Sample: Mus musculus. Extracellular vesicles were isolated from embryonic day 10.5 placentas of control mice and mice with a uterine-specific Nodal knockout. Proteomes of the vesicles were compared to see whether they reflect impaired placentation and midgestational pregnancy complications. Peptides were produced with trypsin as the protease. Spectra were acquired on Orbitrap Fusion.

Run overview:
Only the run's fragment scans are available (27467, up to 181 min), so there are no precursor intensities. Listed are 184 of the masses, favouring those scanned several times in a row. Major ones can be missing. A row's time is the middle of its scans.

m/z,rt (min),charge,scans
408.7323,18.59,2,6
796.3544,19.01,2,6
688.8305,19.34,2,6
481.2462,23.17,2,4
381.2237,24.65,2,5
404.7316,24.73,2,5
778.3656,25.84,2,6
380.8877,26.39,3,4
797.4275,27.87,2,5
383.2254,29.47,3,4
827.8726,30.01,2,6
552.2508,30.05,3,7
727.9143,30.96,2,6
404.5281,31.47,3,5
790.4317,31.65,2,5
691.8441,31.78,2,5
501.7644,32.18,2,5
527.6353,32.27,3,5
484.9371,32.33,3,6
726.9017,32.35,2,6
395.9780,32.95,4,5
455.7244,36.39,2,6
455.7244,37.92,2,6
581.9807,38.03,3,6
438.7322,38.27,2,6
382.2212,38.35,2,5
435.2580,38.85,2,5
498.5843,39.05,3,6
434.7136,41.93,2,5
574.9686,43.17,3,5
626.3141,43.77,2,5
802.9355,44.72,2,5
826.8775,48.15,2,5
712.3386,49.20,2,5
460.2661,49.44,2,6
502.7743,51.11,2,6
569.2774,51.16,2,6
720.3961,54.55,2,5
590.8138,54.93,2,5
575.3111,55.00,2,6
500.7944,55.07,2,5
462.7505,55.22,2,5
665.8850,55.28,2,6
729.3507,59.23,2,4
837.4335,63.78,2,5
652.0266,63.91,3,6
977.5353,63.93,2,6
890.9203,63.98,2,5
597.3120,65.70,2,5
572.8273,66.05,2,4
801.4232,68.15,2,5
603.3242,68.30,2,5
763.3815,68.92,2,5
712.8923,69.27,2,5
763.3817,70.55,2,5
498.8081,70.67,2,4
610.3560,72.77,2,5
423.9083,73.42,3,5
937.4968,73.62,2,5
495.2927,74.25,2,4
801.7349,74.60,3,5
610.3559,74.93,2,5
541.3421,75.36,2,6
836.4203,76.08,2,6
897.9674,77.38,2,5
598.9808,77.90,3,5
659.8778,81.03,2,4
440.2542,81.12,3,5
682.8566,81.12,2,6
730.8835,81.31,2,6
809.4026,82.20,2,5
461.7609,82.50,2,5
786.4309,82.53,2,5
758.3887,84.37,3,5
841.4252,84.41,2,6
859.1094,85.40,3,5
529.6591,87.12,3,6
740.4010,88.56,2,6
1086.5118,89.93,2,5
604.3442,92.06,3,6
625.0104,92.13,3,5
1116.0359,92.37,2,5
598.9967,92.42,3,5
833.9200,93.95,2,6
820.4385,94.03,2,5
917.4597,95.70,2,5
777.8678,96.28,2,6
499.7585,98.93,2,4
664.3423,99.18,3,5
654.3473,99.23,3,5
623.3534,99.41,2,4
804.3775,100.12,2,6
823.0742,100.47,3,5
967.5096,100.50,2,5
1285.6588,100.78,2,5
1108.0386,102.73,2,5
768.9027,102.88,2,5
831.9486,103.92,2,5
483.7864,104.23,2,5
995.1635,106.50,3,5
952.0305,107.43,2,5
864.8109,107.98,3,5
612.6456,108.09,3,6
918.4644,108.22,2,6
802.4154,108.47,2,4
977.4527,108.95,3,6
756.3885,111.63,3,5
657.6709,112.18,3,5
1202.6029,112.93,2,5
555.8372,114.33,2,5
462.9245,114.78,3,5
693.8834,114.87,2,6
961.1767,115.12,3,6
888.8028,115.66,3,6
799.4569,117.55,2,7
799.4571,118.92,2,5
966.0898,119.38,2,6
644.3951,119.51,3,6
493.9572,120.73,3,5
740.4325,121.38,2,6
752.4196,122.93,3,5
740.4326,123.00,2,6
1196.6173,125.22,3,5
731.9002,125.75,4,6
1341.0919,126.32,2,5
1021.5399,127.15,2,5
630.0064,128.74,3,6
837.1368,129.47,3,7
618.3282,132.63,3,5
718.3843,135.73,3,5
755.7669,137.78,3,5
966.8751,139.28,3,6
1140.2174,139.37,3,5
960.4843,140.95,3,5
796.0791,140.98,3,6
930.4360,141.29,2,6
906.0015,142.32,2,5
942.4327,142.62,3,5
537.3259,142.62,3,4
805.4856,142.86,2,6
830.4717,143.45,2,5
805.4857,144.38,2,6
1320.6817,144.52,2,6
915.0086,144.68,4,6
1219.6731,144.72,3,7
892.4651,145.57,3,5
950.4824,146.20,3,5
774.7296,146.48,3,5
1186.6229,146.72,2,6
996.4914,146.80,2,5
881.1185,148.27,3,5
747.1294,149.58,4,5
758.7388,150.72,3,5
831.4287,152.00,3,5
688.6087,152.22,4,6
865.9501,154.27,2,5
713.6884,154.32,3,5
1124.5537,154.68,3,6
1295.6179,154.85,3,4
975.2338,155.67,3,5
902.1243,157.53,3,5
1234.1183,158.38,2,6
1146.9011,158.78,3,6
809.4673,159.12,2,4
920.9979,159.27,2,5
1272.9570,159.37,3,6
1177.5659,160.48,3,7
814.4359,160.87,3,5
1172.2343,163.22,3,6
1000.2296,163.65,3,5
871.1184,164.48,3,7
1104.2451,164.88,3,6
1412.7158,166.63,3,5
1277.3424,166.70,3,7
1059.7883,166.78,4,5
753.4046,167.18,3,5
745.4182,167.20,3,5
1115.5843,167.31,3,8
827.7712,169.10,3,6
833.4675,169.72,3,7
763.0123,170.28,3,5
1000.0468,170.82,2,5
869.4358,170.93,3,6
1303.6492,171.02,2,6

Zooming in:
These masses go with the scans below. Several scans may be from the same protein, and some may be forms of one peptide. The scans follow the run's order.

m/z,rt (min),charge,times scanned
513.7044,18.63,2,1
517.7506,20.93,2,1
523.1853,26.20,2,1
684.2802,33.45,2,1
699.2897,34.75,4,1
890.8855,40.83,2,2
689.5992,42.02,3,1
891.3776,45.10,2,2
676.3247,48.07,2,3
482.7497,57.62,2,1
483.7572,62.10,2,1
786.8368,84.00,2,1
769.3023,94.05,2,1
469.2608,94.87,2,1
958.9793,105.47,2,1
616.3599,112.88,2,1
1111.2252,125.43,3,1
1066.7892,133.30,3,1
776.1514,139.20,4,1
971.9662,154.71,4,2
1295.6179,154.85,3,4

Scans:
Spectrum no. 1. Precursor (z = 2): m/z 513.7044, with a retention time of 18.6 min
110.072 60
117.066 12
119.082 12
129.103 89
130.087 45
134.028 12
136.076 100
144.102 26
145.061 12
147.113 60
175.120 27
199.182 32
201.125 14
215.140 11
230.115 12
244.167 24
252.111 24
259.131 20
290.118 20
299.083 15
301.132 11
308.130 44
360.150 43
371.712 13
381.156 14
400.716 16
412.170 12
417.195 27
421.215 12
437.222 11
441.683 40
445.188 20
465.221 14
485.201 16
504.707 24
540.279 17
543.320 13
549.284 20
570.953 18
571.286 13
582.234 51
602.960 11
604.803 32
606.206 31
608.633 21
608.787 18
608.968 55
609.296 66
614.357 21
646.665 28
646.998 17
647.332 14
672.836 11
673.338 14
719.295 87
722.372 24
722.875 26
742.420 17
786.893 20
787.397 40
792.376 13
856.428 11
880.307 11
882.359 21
Assignment: GSYHC[+58.0055]IC[+58.0055]K [90%]
Marked peaks:
110.072	H immonium
117.066	a2
129.103	y1-H2O
130.087	y1-NH3
136.076	Y immonium
145.061	b2
147.113	y1
290.118	b3-H2O
299.083	internal-HC[+58.0055]
301.132	internal-YH
308.130	b3
360.150	b6 2+
412.170	internal-HC[+58.0055]I
417.195	a4
421.215	y3
441.683	y6 2+
445.188	b4
485.201	y7 2+
504.707	prec-H2O 2+
582.234	y4
606.206	b5
719.295	b6
880.307	b7
882.359	y6

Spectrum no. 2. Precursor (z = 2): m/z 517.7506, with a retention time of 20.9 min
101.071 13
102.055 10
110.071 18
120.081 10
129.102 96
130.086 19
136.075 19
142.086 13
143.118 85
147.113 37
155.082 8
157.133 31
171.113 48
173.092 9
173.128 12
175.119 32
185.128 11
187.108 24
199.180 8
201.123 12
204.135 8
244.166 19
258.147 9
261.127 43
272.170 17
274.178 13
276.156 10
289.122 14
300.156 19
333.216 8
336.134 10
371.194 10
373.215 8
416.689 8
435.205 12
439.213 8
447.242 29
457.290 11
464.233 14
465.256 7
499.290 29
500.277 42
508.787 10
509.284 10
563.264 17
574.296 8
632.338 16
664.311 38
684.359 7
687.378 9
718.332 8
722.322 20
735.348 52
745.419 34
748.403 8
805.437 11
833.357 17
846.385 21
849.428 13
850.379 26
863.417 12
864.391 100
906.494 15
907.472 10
Assignment: AVEATQVC[+58.0055]R [90%]
Marked peaks:
101.071	Q immonium
102.055	E immonium
143.118	a2
171.113	b2
175.119	y1
300.156	b3
336.134	y2
371.194	b4
435.205	y3
563.264	y4
664.311	y5
735.348	y6
846.385	y7-H2O
864.391	y7

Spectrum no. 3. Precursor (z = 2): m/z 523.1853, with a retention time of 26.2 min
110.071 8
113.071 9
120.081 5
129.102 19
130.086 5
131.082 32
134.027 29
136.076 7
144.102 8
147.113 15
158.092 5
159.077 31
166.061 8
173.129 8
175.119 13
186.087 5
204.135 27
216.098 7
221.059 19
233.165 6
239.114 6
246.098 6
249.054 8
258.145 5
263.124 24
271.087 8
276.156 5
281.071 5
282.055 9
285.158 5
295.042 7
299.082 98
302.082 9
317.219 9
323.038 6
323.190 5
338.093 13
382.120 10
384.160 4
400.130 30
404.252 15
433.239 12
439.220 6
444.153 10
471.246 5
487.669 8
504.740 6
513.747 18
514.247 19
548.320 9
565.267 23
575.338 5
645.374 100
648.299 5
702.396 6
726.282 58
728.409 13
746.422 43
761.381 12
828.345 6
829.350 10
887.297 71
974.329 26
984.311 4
Assignment: ASC[+58.0055]C[+58.0055]C[+58.0055]SLGK [90%]
Marked peaks:
129.102	y1-H2O
130.086	y1-NH3
131.082	a2
147.113	y1
159.077	b2
204.135	y2
258.145	internal-SLG
302.082	b3-H2O
317.219	y3
404.252	y4
444.153	y7 2+
487.669	y8 2+
565.267	y5
726.282	y6
887.297	y7
974.329	y8

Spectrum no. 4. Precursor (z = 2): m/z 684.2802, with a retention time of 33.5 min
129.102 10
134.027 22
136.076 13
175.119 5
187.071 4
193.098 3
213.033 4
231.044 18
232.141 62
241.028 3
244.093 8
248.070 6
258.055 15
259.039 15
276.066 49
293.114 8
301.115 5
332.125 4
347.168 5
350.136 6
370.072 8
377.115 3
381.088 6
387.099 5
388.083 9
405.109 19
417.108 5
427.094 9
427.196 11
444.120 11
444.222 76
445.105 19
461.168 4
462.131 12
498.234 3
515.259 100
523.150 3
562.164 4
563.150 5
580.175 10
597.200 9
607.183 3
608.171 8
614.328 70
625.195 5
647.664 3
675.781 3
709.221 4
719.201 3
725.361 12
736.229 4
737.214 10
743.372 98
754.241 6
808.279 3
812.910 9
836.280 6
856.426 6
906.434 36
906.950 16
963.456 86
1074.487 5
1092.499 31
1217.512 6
Assignment: C[+58.0055]NEGYEVAPDGR [90%]
Marked peaks:
134.027	a1
136.076	Y immonium
175.119	y1
187.071	internal-EG
232.141	y2
244.093	internal-NE
248.070	a2
258.055	b2-H2O
259.039	b2-NH3
276.066	b2
293.114	internal-YE
301.115	internal-NEG
332.125	internal-EGY-H2O
347.168	y3
350.136	internal-EGY
377.115	a3
387.099	b3-H2O
388.083	b3-NH3
405.109	b3
427.196	y4-NH3
444.120	b4-H2O
444.222	y4
445.105	b4-NH3
462.131	b4
498.234	y5-NH3
515.259	y5
597.200	a5
607.183	b5-H2O
608.171	b5-NH3
614.328	y6
625.195	b5
725.361	y7-H2O
736.229	b6-H2O
737.214	b6-NH3
743.372	y7
754.241	b6
836.280	b7-NH3
906.434	y8
963.456	y9
1074.487	y10-H2O
1092.499	y10

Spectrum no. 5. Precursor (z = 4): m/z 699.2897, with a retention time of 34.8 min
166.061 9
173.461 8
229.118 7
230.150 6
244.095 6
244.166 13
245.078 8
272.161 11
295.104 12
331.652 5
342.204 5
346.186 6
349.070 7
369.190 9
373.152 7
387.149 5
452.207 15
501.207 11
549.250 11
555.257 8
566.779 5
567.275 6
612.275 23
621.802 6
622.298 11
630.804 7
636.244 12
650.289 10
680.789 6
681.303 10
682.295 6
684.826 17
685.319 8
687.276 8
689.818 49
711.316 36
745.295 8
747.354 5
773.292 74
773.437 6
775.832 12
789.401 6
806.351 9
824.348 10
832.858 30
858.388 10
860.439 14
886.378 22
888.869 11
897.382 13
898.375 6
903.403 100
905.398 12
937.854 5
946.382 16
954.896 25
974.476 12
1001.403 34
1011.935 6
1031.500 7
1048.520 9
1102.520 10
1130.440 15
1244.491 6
Assignment: RPDGEGC[+58.0055]IDENEC[+58.0055]QTKPGIC[+58.0055]ENGR [90%]
Marked peaks:
229.118	internal-ID
230.150	internal-TK
244.095	internal-EN
245.078	internal-DE
346.186	y3
369.190	b3
387.149	b7 2+
452.207	y8 2+
501.207	b9 2+
555.257	b5
566.779	y10 2+
567.275	y10 2+ isotope
612.275	b6
621.802	y11-H2O 2+
622.298	y11-NH3 2+
630.804	y11 2+
636.244	y5
687.276	b12 2+
711.316	y12 2+
745.295	a7
773.292	b7
775.832	y13 2+
806.351	y7
824.348	y14-NH3 2+
832.858	y14 2+
858.388	a8
886.378	b8
888.869	y15-NH3 2+
897.382	y15 2+
903.403	y8
946.382	b16 2+
954.896	y16 2+
1001.403	b9
1031.500	y9
1130.440	b10
1244.491	b11

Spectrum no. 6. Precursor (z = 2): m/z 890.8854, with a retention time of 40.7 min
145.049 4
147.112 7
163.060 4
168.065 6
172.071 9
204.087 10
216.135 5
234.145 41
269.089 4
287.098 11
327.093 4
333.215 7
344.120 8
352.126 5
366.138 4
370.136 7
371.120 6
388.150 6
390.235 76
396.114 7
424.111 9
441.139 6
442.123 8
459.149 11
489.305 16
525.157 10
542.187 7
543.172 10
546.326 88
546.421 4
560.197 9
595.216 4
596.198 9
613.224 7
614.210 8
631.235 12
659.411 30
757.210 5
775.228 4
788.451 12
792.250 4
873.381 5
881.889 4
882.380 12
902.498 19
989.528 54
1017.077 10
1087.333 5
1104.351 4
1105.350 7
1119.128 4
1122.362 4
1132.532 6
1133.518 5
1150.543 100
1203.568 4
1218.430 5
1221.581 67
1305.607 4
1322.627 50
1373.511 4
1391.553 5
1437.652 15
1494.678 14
Assignment: GDNGDTAC[+58.0055]SNEIGVGVSK [90%]
Marked peaks:
147.112	y1
172.071	internal-NG
216.135	y2-H2O
234.145	y2
269.089	b3-H2O
287.098	b3
327.093	b4-NH3
333.215	y3
344.120	b4
388.150	internal-NGDT
390.235	y4
441.139	b5-H2O
442.123	b5-NH3
459.149	b5
489.305	y5
542.187	b6-H2O
543.172	b6-NH3
546.326	y6
560.197	b6
613.224	b7-H2O
614.210	b7-NH3
631.235	b7
659.411	y7
775.228	b8-NH3
788.451	y8
792.250	b8
881.889	prec-H2O 2+
882.380	prec-NH3 2+
902.498	y9
989.528	y10
1104.351	b11-H2O
1105.350	b11-NH3
1122.362	b11
1132.532	y11-H2O
1133.518	y11-NH3
1150.543	y11
1203.568	y12-H2O
1218.430	b12-NH3
1221.581	y12
1305.607	y13-NH3
1322.627	y13
1391.553	b14
1437.652	y14
1494.678	y15

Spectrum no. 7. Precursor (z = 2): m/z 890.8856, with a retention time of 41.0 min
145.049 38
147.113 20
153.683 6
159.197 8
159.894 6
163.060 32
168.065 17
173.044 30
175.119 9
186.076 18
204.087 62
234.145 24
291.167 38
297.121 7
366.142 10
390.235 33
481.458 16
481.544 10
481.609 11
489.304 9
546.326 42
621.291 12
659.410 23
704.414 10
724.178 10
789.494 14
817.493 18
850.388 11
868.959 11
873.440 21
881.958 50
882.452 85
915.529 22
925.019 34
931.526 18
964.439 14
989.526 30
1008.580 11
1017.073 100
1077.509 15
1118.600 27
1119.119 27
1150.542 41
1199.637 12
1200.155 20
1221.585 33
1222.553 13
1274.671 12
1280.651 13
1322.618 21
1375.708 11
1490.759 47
The same precursor as scan 6 and at about the same time. Recurring here: that scan's y4, y5, y6, y7, y10, y11, y12 and y13.
Assignment: GDNGDTAC[+58.0055]SNEIGVGVSK [90%]
Marked peaks:
147.113	y1
234.145	y2
390.235	y4
489.304	y5
546.326	y6
659.410	y7
989.526	y10
1150.542	y11
1221.585	y12
1322.618	y13
Apparently also in the isolation window: RVYATILNAGTNTDGSK (2+, m/z 890.96): y3 291.167, y6 621.291, b6 704.414, b7 817.493, y9 850.388, b8 931.526, y10 964.439, y11 1077.509, b12 1274.671, b14 1490.759

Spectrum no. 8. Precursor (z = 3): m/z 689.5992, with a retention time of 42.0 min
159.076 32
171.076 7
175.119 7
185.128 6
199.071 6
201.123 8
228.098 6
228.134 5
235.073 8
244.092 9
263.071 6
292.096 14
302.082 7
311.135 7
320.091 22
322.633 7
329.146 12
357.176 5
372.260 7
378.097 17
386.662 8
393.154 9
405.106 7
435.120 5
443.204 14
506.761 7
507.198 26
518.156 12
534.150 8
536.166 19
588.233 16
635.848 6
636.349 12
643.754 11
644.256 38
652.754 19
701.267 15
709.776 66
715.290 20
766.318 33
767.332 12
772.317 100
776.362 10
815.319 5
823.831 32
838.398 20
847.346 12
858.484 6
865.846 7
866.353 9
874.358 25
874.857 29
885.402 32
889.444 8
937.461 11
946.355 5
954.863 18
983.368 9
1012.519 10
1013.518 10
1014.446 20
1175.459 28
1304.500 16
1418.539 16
Assignment: TGC[+58.0055]TDINEC[+58.0055]EIGAHNC[+58.0055]GR [90%]
Marked peaks:
159.076	b2
175.119	y1
228.134	internal-IN
235.073	internal-C[+58.0055]T-CO
244.092	internal-NE
263.071	internal-C[+58.0055]T
292.096	a3
302.082	b3-H2O
320.091	b3
322.633	y5 2+
357.176	internal-INE
378.097	internal-C[+58.0055]TD
386.662	y7 2+
393.154	y3
405.106	internal-NEC[+58.0055]
435.120	internal-GC[+58.0055]TD
443.204	y8 2+
507.198	y4
518.156	b5-H2O
534.150	internal-NEC[+58.0055]E
536.166	b5
588.233	y10 2+
643.754	y11-H2O 2+
644.256	y5
652.754	y11 2+
701.267	y12-NH3 2+
709.776	y12 2+
715.290	y6
766.318	y13 2+
772.317	y7
815.319	y14-NH3 2+
823.831	y14 2+
865.846	y15-NH3 2+
866.353	y15-NH3 2+ isotope
874.358	y15 2+
874.857	y15 2+ isotope
885.402	y8
946.355	y16-NH3 2+
954.863	y16 2+
983.368	y17 2+
1014.446	y9
1175.459	y10
1304.500	y11
1418.539	y12

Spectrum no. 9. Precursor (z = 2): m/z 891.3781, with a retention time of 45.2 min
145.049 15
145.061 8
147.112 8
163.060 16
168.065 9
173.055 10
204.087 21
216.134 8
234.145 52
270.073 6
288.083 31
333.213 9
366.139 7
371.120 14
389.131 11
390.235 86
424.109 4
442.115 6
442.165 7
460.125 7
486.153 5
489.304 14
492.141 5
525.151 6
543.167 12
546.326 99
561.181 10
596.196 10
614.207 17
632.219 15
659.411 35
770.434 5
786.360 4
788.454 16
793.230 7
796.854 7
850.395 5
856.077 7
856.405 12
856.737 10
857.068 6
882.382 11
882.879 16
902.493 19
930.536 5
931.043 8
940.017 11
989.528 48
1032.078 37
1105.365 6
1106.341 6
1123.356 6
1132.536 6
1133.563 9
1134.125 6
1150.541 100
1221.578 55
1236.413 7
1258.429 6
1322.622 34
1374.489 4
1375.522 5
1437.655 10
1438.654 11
Against scan 7, this peptide measures about 0.99 Da heavier. Recurring here: scan 7's y4, y5, y6, y7, y10, y11, y12 and y13.
Assignment: GDN[+0.9840]GDTAC[+58.0055]SNEIGVGVSK [90%]
Marked peaks:
145.061	a2
147.112	y1
173.055	b2
216.134	y2-H2O
234.145	y2
270.073	b3-H2O
288.083	b3
333.213	y3
389.131	internal-N[+0.9840]GDT
390.235	y4
442.115	b5-H2O
460.125	b5
489.304	y5
492.141	internal-C[+58.0055]SNE
543.167	b6-H2O
546.326	y6
561.181	b6
614.207	b7-H2O
632.219	b7
659.411	y7
770.434	y8-H2O
788.454	y8
793.230	b8
882.382	prec-H2O 2+
882.879	prec-H2O 2+ isotope
902.493	y9
989.528	y10
1123.356	b11
1132.536	y11-H2O
1150.541	y11
1221.578	y12
1322.622	y13
1437.655	y14
1438.654	y14 isotope

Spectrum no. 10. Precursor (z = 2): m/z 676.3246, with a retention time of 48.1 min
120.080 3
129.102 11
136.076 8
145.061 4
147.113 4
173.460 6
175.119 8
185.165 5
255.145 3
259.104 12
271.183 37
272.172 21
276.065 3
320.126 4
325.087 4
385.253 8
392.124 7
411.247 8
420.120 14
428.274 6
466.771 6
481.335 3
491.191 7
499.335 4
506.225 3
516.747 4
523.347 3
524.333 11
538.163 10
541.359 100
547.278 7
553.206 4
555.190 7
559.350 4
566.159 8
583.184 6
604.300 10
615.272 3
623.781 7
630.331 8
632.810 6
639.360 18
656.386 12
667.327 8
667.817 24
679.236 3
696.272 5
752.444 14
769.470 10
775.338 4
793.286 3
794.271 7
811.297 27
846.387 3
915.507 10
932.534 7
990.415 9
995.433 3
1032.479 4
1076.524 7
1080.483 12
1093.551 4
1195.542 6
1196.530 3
Assignment: SGNC[+58.0055]YLDIRPR [90%]
Marked peaks:
136.076	Y immonium
145.061	b2
175.119	y1
255.145	y2-NH3
259.104	b3
272.172	y2
276.065	internal-NC[+58.0055]
325.087	internal-C[+58.0055]Y
392.124	a4
411.247	y3-NH3
420.120	b4
428.274	y3
466.771	y7 2+
523.347	y4-H2O
524.333	y4-NH3
541.359	y4
547.278	y8 2+
553.206	internal-C[+58.0055]YLD
555.190	a5
566.159	b5-NH3
583.184	b5
604.300	y9 2+
632.810	y10 2+
639.360	y5-NH3
656.386	y5
667.327	prec-H2O 2+
667.817	prec-NH3 2+
679.236	b6-NH3
696.272	b6
752.444	y6-NH3
769.470	y6
793.286	b7-H2O
794.271	b7-NH3
811.297	b7
915.507	y7-NH3
932.534	y7
1076.524	y8-NH3
1080.483	b9
1093.551	y8

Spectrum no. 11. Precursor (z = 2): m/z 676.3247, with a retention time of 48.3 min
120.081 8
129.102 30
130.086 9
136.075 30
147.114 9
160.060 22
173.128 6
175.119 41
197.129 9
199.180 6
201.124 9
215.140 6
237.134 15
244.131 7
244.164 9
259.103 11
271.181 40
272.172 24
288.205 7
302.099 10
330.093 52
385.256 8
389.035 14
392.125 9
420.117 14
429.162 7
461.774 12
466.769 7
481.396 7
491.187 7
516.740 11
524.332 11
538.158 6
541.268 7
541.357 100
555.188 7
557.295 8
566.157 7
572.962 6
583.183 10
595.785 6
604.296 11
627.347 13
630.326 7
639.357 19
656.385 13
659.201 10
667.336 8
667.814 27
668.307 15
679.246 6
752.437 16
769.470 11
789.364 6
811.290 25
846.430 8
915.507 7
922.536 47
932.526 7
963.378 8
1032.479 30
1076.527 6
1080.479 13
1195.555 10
The same precursor as scan 10 and at about the same time. Shared peaks include that scan's y1, y2, y4, y5, y6, y7, y7 2+ and y9 2+.
Assignment: SGNC[+58.0055]YLDIRPR [90%]
Marked peaks:
136.075	Y immonium
175.119	y1
259.103	b3
272.172	y2
392.125	a4
420.117	b4
466.769	y7 2+
524.332	y4-NH3
541.357	y4
555.188	a5
566.157	b5-NH3
583.183	b5
595.785	y9-NH3 2+
604.296	y9 2+
639.357	y5-NH3
656.385	y5
667.814	prec-NH3 2+
668.307	prec-NH3 2+ isotope
679.246	b6-NH3
752.437	y6-NH3
769.470	y6
811.290	b7
915.507	y7-NH3
932.526	y7
1076.527	y8-NH3
1080.479	b9

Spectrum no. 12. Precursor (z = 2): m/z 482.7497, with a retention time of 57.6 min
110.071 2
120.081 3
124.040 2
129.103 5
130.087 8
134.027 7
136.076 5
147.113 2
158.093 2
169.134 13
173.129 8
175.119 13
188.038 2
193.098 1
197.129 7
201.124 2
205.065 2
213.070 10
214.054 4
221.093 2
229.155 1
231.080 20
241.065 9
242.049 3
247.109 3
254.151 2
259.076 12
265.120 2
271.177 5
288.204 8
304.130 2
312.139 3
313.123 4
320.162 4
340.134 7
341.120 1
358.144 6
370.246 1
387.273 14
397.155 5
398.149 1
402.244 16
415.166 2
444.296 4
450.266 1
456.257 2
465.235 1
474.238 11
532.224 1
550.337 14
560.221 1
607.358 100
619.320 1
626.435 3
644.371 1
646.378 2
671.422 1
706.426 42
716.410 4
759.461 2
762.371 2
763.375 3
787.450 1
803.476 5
Assignment: C[+58.0055]PVGYVLR [90%]
Marked peaks:
134.027	a1
136.076	Y immonium
158.093	y1-NH3
169.134	internal-PV-CO
175.119	y1
193.098	internal-GY-CO
197.129	internal-PV
221.093	internal-GY
231.080	a2
241.065	b2-H2O
254.151	internal-PVG
259.076	b2
271.177	y2-NH3
288.204	y2
320.162	internal-VGY
340.134	b3-H2O
358.144	b3
370.246	y3-NH3
387.273	y3
397.155	b4-H2O
402.244	y7 2+
415.166	b4
474.238	prec-NH3 2+
550.337	y4
560.221	b5-H2O
607.358	y5
706.426	y6
803.476	y7

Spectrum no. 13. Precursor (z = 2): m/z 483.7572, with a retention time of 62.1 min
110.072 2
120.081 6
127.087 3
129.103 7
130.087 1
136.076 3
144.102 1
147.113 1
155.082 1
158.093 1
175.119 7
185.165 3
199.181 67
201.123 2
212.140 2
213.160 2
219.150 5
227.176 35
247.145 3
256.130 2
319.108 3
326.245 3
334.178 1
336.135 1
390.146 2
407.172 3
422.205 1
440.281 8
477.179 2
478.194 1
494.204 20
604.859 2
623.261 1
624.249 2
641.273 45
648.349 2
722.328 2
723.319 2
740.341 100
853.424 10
Assignment: IIVFSAC[+58.0055]R [90%]
Marked peaks:
120.081	F immonium
158.093	y1-NH3
175.119	y1
185.165	internal-IV-CO
199.181	a2
213.160	internal-IV
219.150	internal-VF-CO
227.176	b2
247.145	internal-VF
319.108	y2-NH3
326.245	b3
334.178	internal-VFS
336.135	y2
390.146	y3-NH3
407.172	y3
477.179	y4-NH3
494.204	y4
623.261	y5-H2O
624.249	y5-NH3
641.273	y5
722.328	y6-H2O
723.319	y6-NH3
740.341	y6
853.424	y7

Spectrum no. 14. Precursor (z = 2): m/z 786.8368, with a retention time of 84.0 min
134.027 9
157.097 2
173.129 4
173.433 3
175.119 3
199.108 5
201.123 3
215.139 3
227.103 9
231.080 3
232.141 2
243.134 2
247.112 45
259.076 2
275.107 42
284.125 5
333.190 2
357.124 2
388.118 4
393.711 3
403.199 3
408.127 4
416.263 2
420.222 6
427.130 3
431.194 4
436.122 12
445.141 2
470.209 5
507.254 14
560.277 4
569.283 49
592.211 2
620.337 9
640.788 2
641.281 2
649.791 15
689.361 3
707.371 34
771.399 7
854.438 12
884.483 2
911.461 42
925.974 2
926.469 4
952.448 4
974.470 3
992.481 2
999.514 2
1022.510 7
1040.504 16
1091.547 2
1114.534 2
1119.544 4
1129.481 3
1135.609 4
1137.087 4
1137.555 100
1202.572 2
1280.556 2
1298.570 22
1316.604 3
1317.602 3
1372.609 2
Assignment: C[+58.0055]LC[+58.0055]PEGFSLSSTGR [90%]
Marked peaks:
134.027	a1
173.129	internal-SL-CO
175.119	y1
199.108	internal-PE-CO
201.123	internal-SL
227.103	internal-PE
231.080	internal-C[+58.0055]P-CO
232.141	y2
247.112	a2
259.076	internal-C[+58.0055]P
275.107	b2
284.125	internal-PEG
333.190	y3
388.118	internal-C[+58.0055]PE
403.199	y4-NH3
408.127	a3
420.222	y4
431.194	internal-PEGF
436.122	b3
445.141	internal-C[+58.0055]PEG
507.254	y5
560.277	y11-H2O 2+
569.283	y11 2+
620.337	y6
640.788	y12-H2O 2+
641.281	y12-NH3 2+
649.791	y12 2+
689.361	y7-H2O
707.371	y7
854.438	y8
911.461	y9
1040.504	y10
1119.544	y11-H2O
1137.555	y11
1280.556	y12-H2O
1298.570	y12

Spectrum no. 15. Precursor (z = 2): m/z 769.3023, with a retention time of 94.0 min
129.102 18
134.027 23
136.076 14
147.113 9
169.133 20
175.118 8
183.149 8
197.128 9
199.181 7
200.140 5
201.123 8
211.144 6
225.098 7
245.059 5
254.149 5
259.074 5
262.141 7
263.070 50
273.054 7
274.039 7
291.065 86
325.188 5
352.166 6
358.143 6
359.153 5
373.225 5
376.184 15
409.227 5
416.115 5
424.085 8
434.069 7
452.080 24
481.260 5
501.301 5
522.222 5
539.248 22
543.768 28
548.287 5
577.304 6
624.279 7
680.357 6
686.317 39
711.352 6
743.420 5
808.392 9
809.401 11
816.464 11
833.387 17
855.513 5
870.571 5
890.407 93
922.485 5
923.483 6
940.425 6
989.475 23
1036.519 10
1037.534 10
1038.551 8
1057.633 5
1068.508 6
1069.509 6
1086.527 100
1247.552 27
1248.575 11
Assignment: C[+58.0055]EC[+58.0055]PVGFFYNDK [90%]
Marked peaks:
129.102	y1-H2O
134.027	a1
136.076	Y immonium
147.113	y1
169.133	internal-PV-CO
197.128	internal-PV
254.149	internal-PVG
259.074	internal-C[+58.0055]P
262.141	y2
263.070	a2
273.054	b2-H2O
291.065	b2
352.166	internal-GFF
358.143	internal-C[+58.0055]PV
359.153	y3-NH3
376.184	y3
424.085	a3
434.069	b3-H2O
452.080	b3
522.222	y4-NH3
539.248	y4
543.768	y9 2+
548.287	internal-PVGFF
624.279	y10 2+
686.317	y5
711.352	internal-PVGFFY
833.387	y6
890.407	y7
989.475	y8
1069.509	y9-NH3
1086.527	y9
1247.552	y10
1248.575	y10 isotope

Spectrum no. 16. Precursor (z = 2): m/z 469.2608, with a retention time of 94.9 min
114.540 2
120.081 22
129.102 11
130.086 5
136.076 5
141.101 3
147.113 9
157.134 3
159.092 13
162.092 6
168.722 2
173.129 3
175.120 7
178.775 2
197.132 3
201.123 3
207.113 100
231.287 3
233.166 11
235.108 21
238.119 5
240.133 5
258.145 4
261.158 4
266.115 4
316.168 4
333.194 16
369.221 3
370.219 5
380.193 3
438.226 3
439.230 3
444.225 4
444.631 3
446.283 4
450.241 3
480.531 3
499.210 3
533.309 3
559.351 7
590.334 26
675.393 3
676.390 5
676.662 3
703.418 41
Assignment: SFLGSLWK [99%]
Marked peaks:
120.081	F immonium
129.102	y1-H2O
130.086	y1-NH3
147.113	y1
159.092	W immonium
173.129	internal-SL-CO
201.123	internal-SL
207.113	a2
233.166	internal-FL-CO
235.108	b2
240.133	internal-LGS-H2O
258.145	internal-LGS
261.158	internal-FL
316.168	y2-NH3
333.194	y2
444.225	internal-GSLW
446.283	y3
533.309	y4
590.334	y5
703.418	y6

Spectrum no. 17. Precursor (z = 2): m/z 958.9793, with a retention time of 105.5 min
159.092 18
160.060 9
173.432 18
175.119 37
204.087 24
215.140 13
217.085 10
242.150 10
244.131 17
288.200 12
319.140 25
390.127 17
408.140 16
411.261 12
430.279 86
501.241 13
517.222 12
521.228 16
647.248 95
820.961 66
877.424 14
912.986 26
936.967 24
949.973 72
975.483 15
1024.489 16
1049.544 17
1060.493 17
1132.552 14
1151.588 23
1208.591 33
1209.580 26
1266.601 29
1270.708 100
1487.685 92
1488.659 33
Assignment: C[+58.0055]DRVDQLTAQLADLAAR [90%]
Marked peaks:
175.119	y1
215.140	internal-LT
242.150	internal-QL
430.279	y4
647.248	b5
820.961	y15 2+
949.973	prec-H2O 2+
1270.708	y12
1487.685	b13

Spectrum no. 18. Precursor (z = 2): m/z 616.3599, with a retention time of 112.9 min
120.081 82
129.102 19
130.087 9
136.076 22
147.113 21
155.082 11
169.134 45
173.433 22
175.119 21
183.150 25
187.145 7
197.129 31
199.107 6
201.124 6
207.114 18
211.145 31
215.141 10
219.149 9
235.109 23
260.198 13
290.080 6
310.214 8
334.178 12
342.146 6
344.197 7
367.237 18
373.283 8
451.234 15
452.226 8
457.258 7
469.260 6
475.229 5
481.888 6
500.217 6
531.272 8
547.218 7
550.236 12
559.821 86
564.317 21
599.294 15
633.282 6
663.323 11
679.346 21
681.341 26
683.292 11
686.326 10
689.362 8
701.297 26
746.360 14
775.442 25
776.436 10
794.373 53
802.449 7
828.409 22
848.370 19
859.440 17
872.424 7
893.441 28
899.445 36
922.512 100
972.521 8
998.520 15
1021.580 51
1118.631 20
Assignment: LPVFC[+58.0055]QLILK [90%]
Marked peaks:
120.081	F immonium
129.102	y1-H2O
130.087	y1-NH3
147.113	y1
169.134	internal-PV-CO
183.150	a2
197.129	internal-PV
211.145	b2
260.198	y2
290.080	internal-C[+58.0055]Q
310.214	b3
344.197	internal-PVF
373.283	y3
550.236	internal-FC[+58.0055]QL
559.821	y9 2+
633.282	internal-PVFC[+58.0055]Q
746.360	b6
775.442	y6
776.436	y6 isotope
859.440	b7
922.512	y7
972.521	b8
1021.580	y8
1118.631	y9

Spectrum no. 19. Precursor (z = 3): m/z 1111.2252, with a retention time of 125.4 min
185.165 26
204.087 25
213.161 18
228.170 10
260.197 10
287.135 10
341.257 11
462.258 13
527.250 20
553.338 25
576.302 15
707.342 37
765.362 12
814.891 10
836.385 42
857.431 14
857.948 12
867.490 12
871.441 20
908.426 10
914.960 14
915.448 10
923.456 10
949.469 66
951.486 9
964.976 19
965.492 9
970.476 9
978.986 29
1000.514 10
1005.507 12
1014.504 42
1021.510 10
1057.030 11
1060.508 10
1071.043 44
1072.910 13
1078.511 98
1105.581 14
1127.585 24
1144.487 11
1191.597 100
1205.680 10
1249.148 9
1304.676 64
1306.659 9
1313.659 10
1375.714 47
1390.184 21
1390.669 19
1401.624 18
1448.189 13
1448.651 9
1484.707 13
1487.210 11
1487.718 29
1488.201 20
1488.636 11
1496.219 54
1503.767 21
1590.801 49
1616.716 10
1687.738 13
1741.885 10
Assignment: none found

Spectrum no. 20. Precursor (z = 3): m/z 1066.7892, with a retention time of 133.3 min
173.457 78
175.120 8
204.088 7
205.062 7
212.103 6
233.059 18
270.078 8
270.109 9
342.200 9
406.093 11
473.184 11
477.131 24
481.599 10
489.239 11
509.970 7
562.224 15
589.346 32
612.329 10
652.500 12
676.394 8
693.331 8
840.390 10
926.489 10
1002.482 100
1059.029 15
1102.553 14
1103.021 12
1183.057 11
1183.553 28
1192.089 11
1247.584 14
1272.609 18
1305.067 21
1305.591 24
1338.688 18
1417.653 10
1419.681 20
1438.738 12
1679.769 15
Assignment: AC[+58.0055]EDIDEC[+58.0055]SLPNIC[+58.0055]VFGTC[+58.0055]HNLPGLFR [90%]
Marked peaks:
175.120	y1
205.062	a2
212.103	internal-PN
233.059	b2
406.093	internal-C[+58.0055]ED
473.184	internal-EDID
477.131	b4
589.346	y5
840.390	y14 2+
1002.482	y17 2+
1059.029	y18 2+
1102.553	y19 2+
1183.057	y20 2+
1183.553	y20 2+ isotope
1247.584	y21 2+
1272.609	y11
1305.067	y22 2+
1419.681	y12
1679.769	y14

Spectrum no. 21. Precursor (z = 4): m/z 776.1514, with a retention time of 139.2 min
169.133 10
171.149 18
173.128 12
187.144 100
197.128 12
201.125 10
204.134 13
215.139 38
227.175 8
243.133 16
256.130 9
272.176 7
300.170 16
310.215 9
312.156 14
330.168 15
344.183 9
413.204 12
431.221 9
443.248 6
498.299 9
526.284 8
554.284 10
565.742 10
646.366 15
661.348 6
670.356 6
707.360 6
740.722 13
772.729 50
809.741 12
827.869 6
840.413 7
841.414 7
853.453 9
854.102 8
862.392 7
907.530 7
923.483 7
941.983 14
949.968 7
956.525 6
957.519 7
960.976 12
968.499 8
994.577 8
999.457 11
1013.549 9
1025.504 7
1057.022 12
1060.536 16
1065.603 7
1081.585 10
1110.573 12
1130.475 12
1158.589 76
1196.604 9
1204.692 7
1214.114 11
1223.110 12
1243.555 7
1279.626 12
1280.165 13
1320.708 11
Assignment: TIESILEPVAQQISHLVIMHEEGEVDGK [99%]
Marked peaks:
173.128	internal-SI-CO
187.144	a2
197.128	b2-H2O
201.125	internal-SI
204.134	y2
215.139	b2
227.175	internal-IL
243.133	internal-IE
312.156	internal-IES-H2O
330.168	internal-IES
344.183	b3
413.204	b4-H2O
431.221	b4
443.248	internal-IESI
526.284	b5-H2O
565.742	y10 2+
707.360	y19 3+
772.729	y21 3+
840.413	y15 2+
853.453	y23 3+
862.392	y8
960.976	y17 2+
999.457	y9
1060.536	y19 2+
1130.475	y10
1158.589	y21 2+
1214.114	y22-H2O 2+
1223.110	y22 2+
1243.555	y11
1279.626	y23 2+

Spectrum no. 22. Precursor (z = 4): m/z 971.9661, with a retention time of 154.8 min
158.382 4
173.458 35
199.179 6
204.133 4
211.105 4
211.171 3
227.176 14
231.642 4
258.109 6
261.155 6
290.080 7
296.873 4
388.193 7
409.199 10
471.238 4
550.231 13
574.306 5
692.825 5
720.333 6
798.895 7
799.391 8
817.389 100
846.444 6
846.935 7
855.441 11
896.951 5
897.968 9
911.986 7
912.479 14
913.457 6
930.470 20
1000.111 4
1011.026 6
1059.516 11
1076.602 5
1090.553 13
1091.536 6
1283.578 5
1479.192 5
Assignment: ILC[+58.0055]PGGEGFRPNPITVILEDIDEC[+58.0055]QELPGLC[+58.0055]QGGK [90%]
Marked peaks:
199.179	a2
204.133	y2
227.176	b2
258.109	internal-QE
261.155	y3
290.080	internal-C[+58.0055]Q
388.193	b3
409.199	y8 2+
550.231	y5
720.333	y7
817.389	y8
846.444	b16-H2O 2+
846.935	b16-NH3 2+
855.441	b16 2+
911.986	b17 2+
912.479	b17 2+ isotope
913.457	y9-NH3
930.470	y9
1059.516	y10
1090.553	b20 2+

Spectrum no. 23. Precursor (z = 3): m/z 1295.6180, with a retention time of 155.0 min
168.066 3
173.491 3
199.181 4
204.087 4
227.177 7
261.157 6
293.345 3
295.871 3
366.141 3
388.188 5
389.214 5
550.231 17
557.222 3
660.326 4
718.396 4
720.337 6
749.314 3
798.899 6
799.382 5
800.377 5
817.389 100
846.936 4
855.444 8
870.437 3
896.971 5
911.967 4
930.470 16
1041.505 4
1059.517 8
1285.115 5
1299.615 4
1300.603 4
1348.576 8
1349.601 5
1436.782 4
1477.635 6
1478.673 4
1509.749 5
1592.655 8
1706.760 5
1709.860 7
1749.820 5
The same neutral mass as scan 22, in a different charge state and at about the same time. The peaks in common include that scan's b16 2+, b17 2+, y3, y5, y7, y8, y9 and y10.
Assignment: ILC[+58.0055]PGGEGFRPNPITVILEDIDEC[+58.0055]QELPGLC[+58.0055]QGGK [90%]
Marked peaks:
199.181	a2
227.177	b2
261.157	y3
388.188	b3
389.214	y4
550.231	y5
720.337	y7
800.377	y8-NH3
817.389	y8
846.936	b16-NH3 2+
855.444	b16 2+
911.967	b17 2+
930.470	y9
1041.505	y10-H2O
1059.517	y10
1285.115	y23-NH3 2+
1299.615	b12
1300.603	b12 isotope
1348.576	y12
1349.601	y12 isotope
1477.635	y13
1509.749	b14
1592.655	y14
1709.860	b16

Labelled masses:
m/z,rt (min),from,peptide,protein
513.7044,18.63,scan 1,GSYHC[+58.0055]IC[+58.0055]K,Fbn1
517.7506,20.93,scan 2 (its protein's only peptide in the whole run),AVEATQVC[+58.0055]R,Mbtps2 (rests on one peptide)
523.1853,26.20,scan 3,ASC[+58.0055]C[+58.0055]C[+58.0055]SLGK,Fbn1
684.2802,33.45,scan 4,C[+58.0055]NEGYEVAPDGR,Fbn1
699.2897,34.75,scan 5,RPDGEGC[+58.0055]IDENEC[+58.0055]QTKPGIC[+58.0055]ENGR,Fbn1
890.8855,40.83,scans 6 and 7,GDNGDTAC[+58.0055]SNEIGVGVSK,Fbn1
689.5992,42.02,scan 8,TGC[+58.0055]TDINEC[+58.0055]EIGAHNC[+58.0055]GR,Fbn1
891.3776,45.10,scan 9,GDN[+0.9840]GDTAC[+58.0055]SNEIGVGVSK,Fbn1
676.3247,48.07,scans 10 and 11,SGNC[+58.0055]YLDIRPR,Fbn1
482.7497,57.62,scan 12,C[+58.0055]PVGYVLR,Fbn1
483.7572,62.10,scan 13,IIVFSAC[+58.0055]R,Arhgap1
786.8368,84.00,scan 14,C[+58.0055]LC[+58.0055]PEGFSLSSTGR,Fbn1
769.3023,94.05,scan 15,C[+58.0055]EC[+58.0055]PVGFFYNDK,Fbn1
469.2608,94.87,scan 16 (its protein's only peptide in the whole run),SFLGSLWK,Slc30a2 (rests on one peptide)
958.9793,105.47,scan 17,C[+58.0055]DRVDQLTAQLADLAAR,Vcl
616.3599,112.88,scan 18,LPVFC[+58.0055]QLILK,Inf2
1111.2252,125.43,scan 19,unlabelled,-
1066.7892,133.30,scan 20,AC[+58.0055]EDIDEC[+58.0055]SLPNIC[+58.0055]VFGTC[+58.0055]HNLPGLFR,Fbn1
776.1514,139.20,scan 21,TIESILEPVAQQISHLVIMHEEGEVDGK,Vcl
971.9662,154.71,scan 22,ILC[+58.0055]PGGEGFRPNPITVILEDIDEC[+58.0055]QELPGLC[+58.0055]QGGK,Fbn1
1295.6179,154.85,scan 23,ILC[+58.0055]PGGEGFRPNPITVILEDIDEC[+58.0055]QELPGLC[+58.0055]QGGK,Fbn1

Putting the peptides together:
- Scans 1, 3, 4, 5, 6, 7, 8, 9, 10, 11, 12, 14, 15, 20, 22 and 23: 12 peptides of Fibrillin-1 (Fbn1, Q61554). These scans cover residues 1320-1337, 1445-1471, 1533-1570, 1589-1623, 1793-1804, 1960-1971, 2040-2053, 2234-2241, 2285-2308 and 2425-2432 of its 2873 residues.
- Scans 17 and 21: 2 peptides of Vinculin (Vcl, Q64727). These scans cover residues 8-35 and 545-561 of its 1066 residues.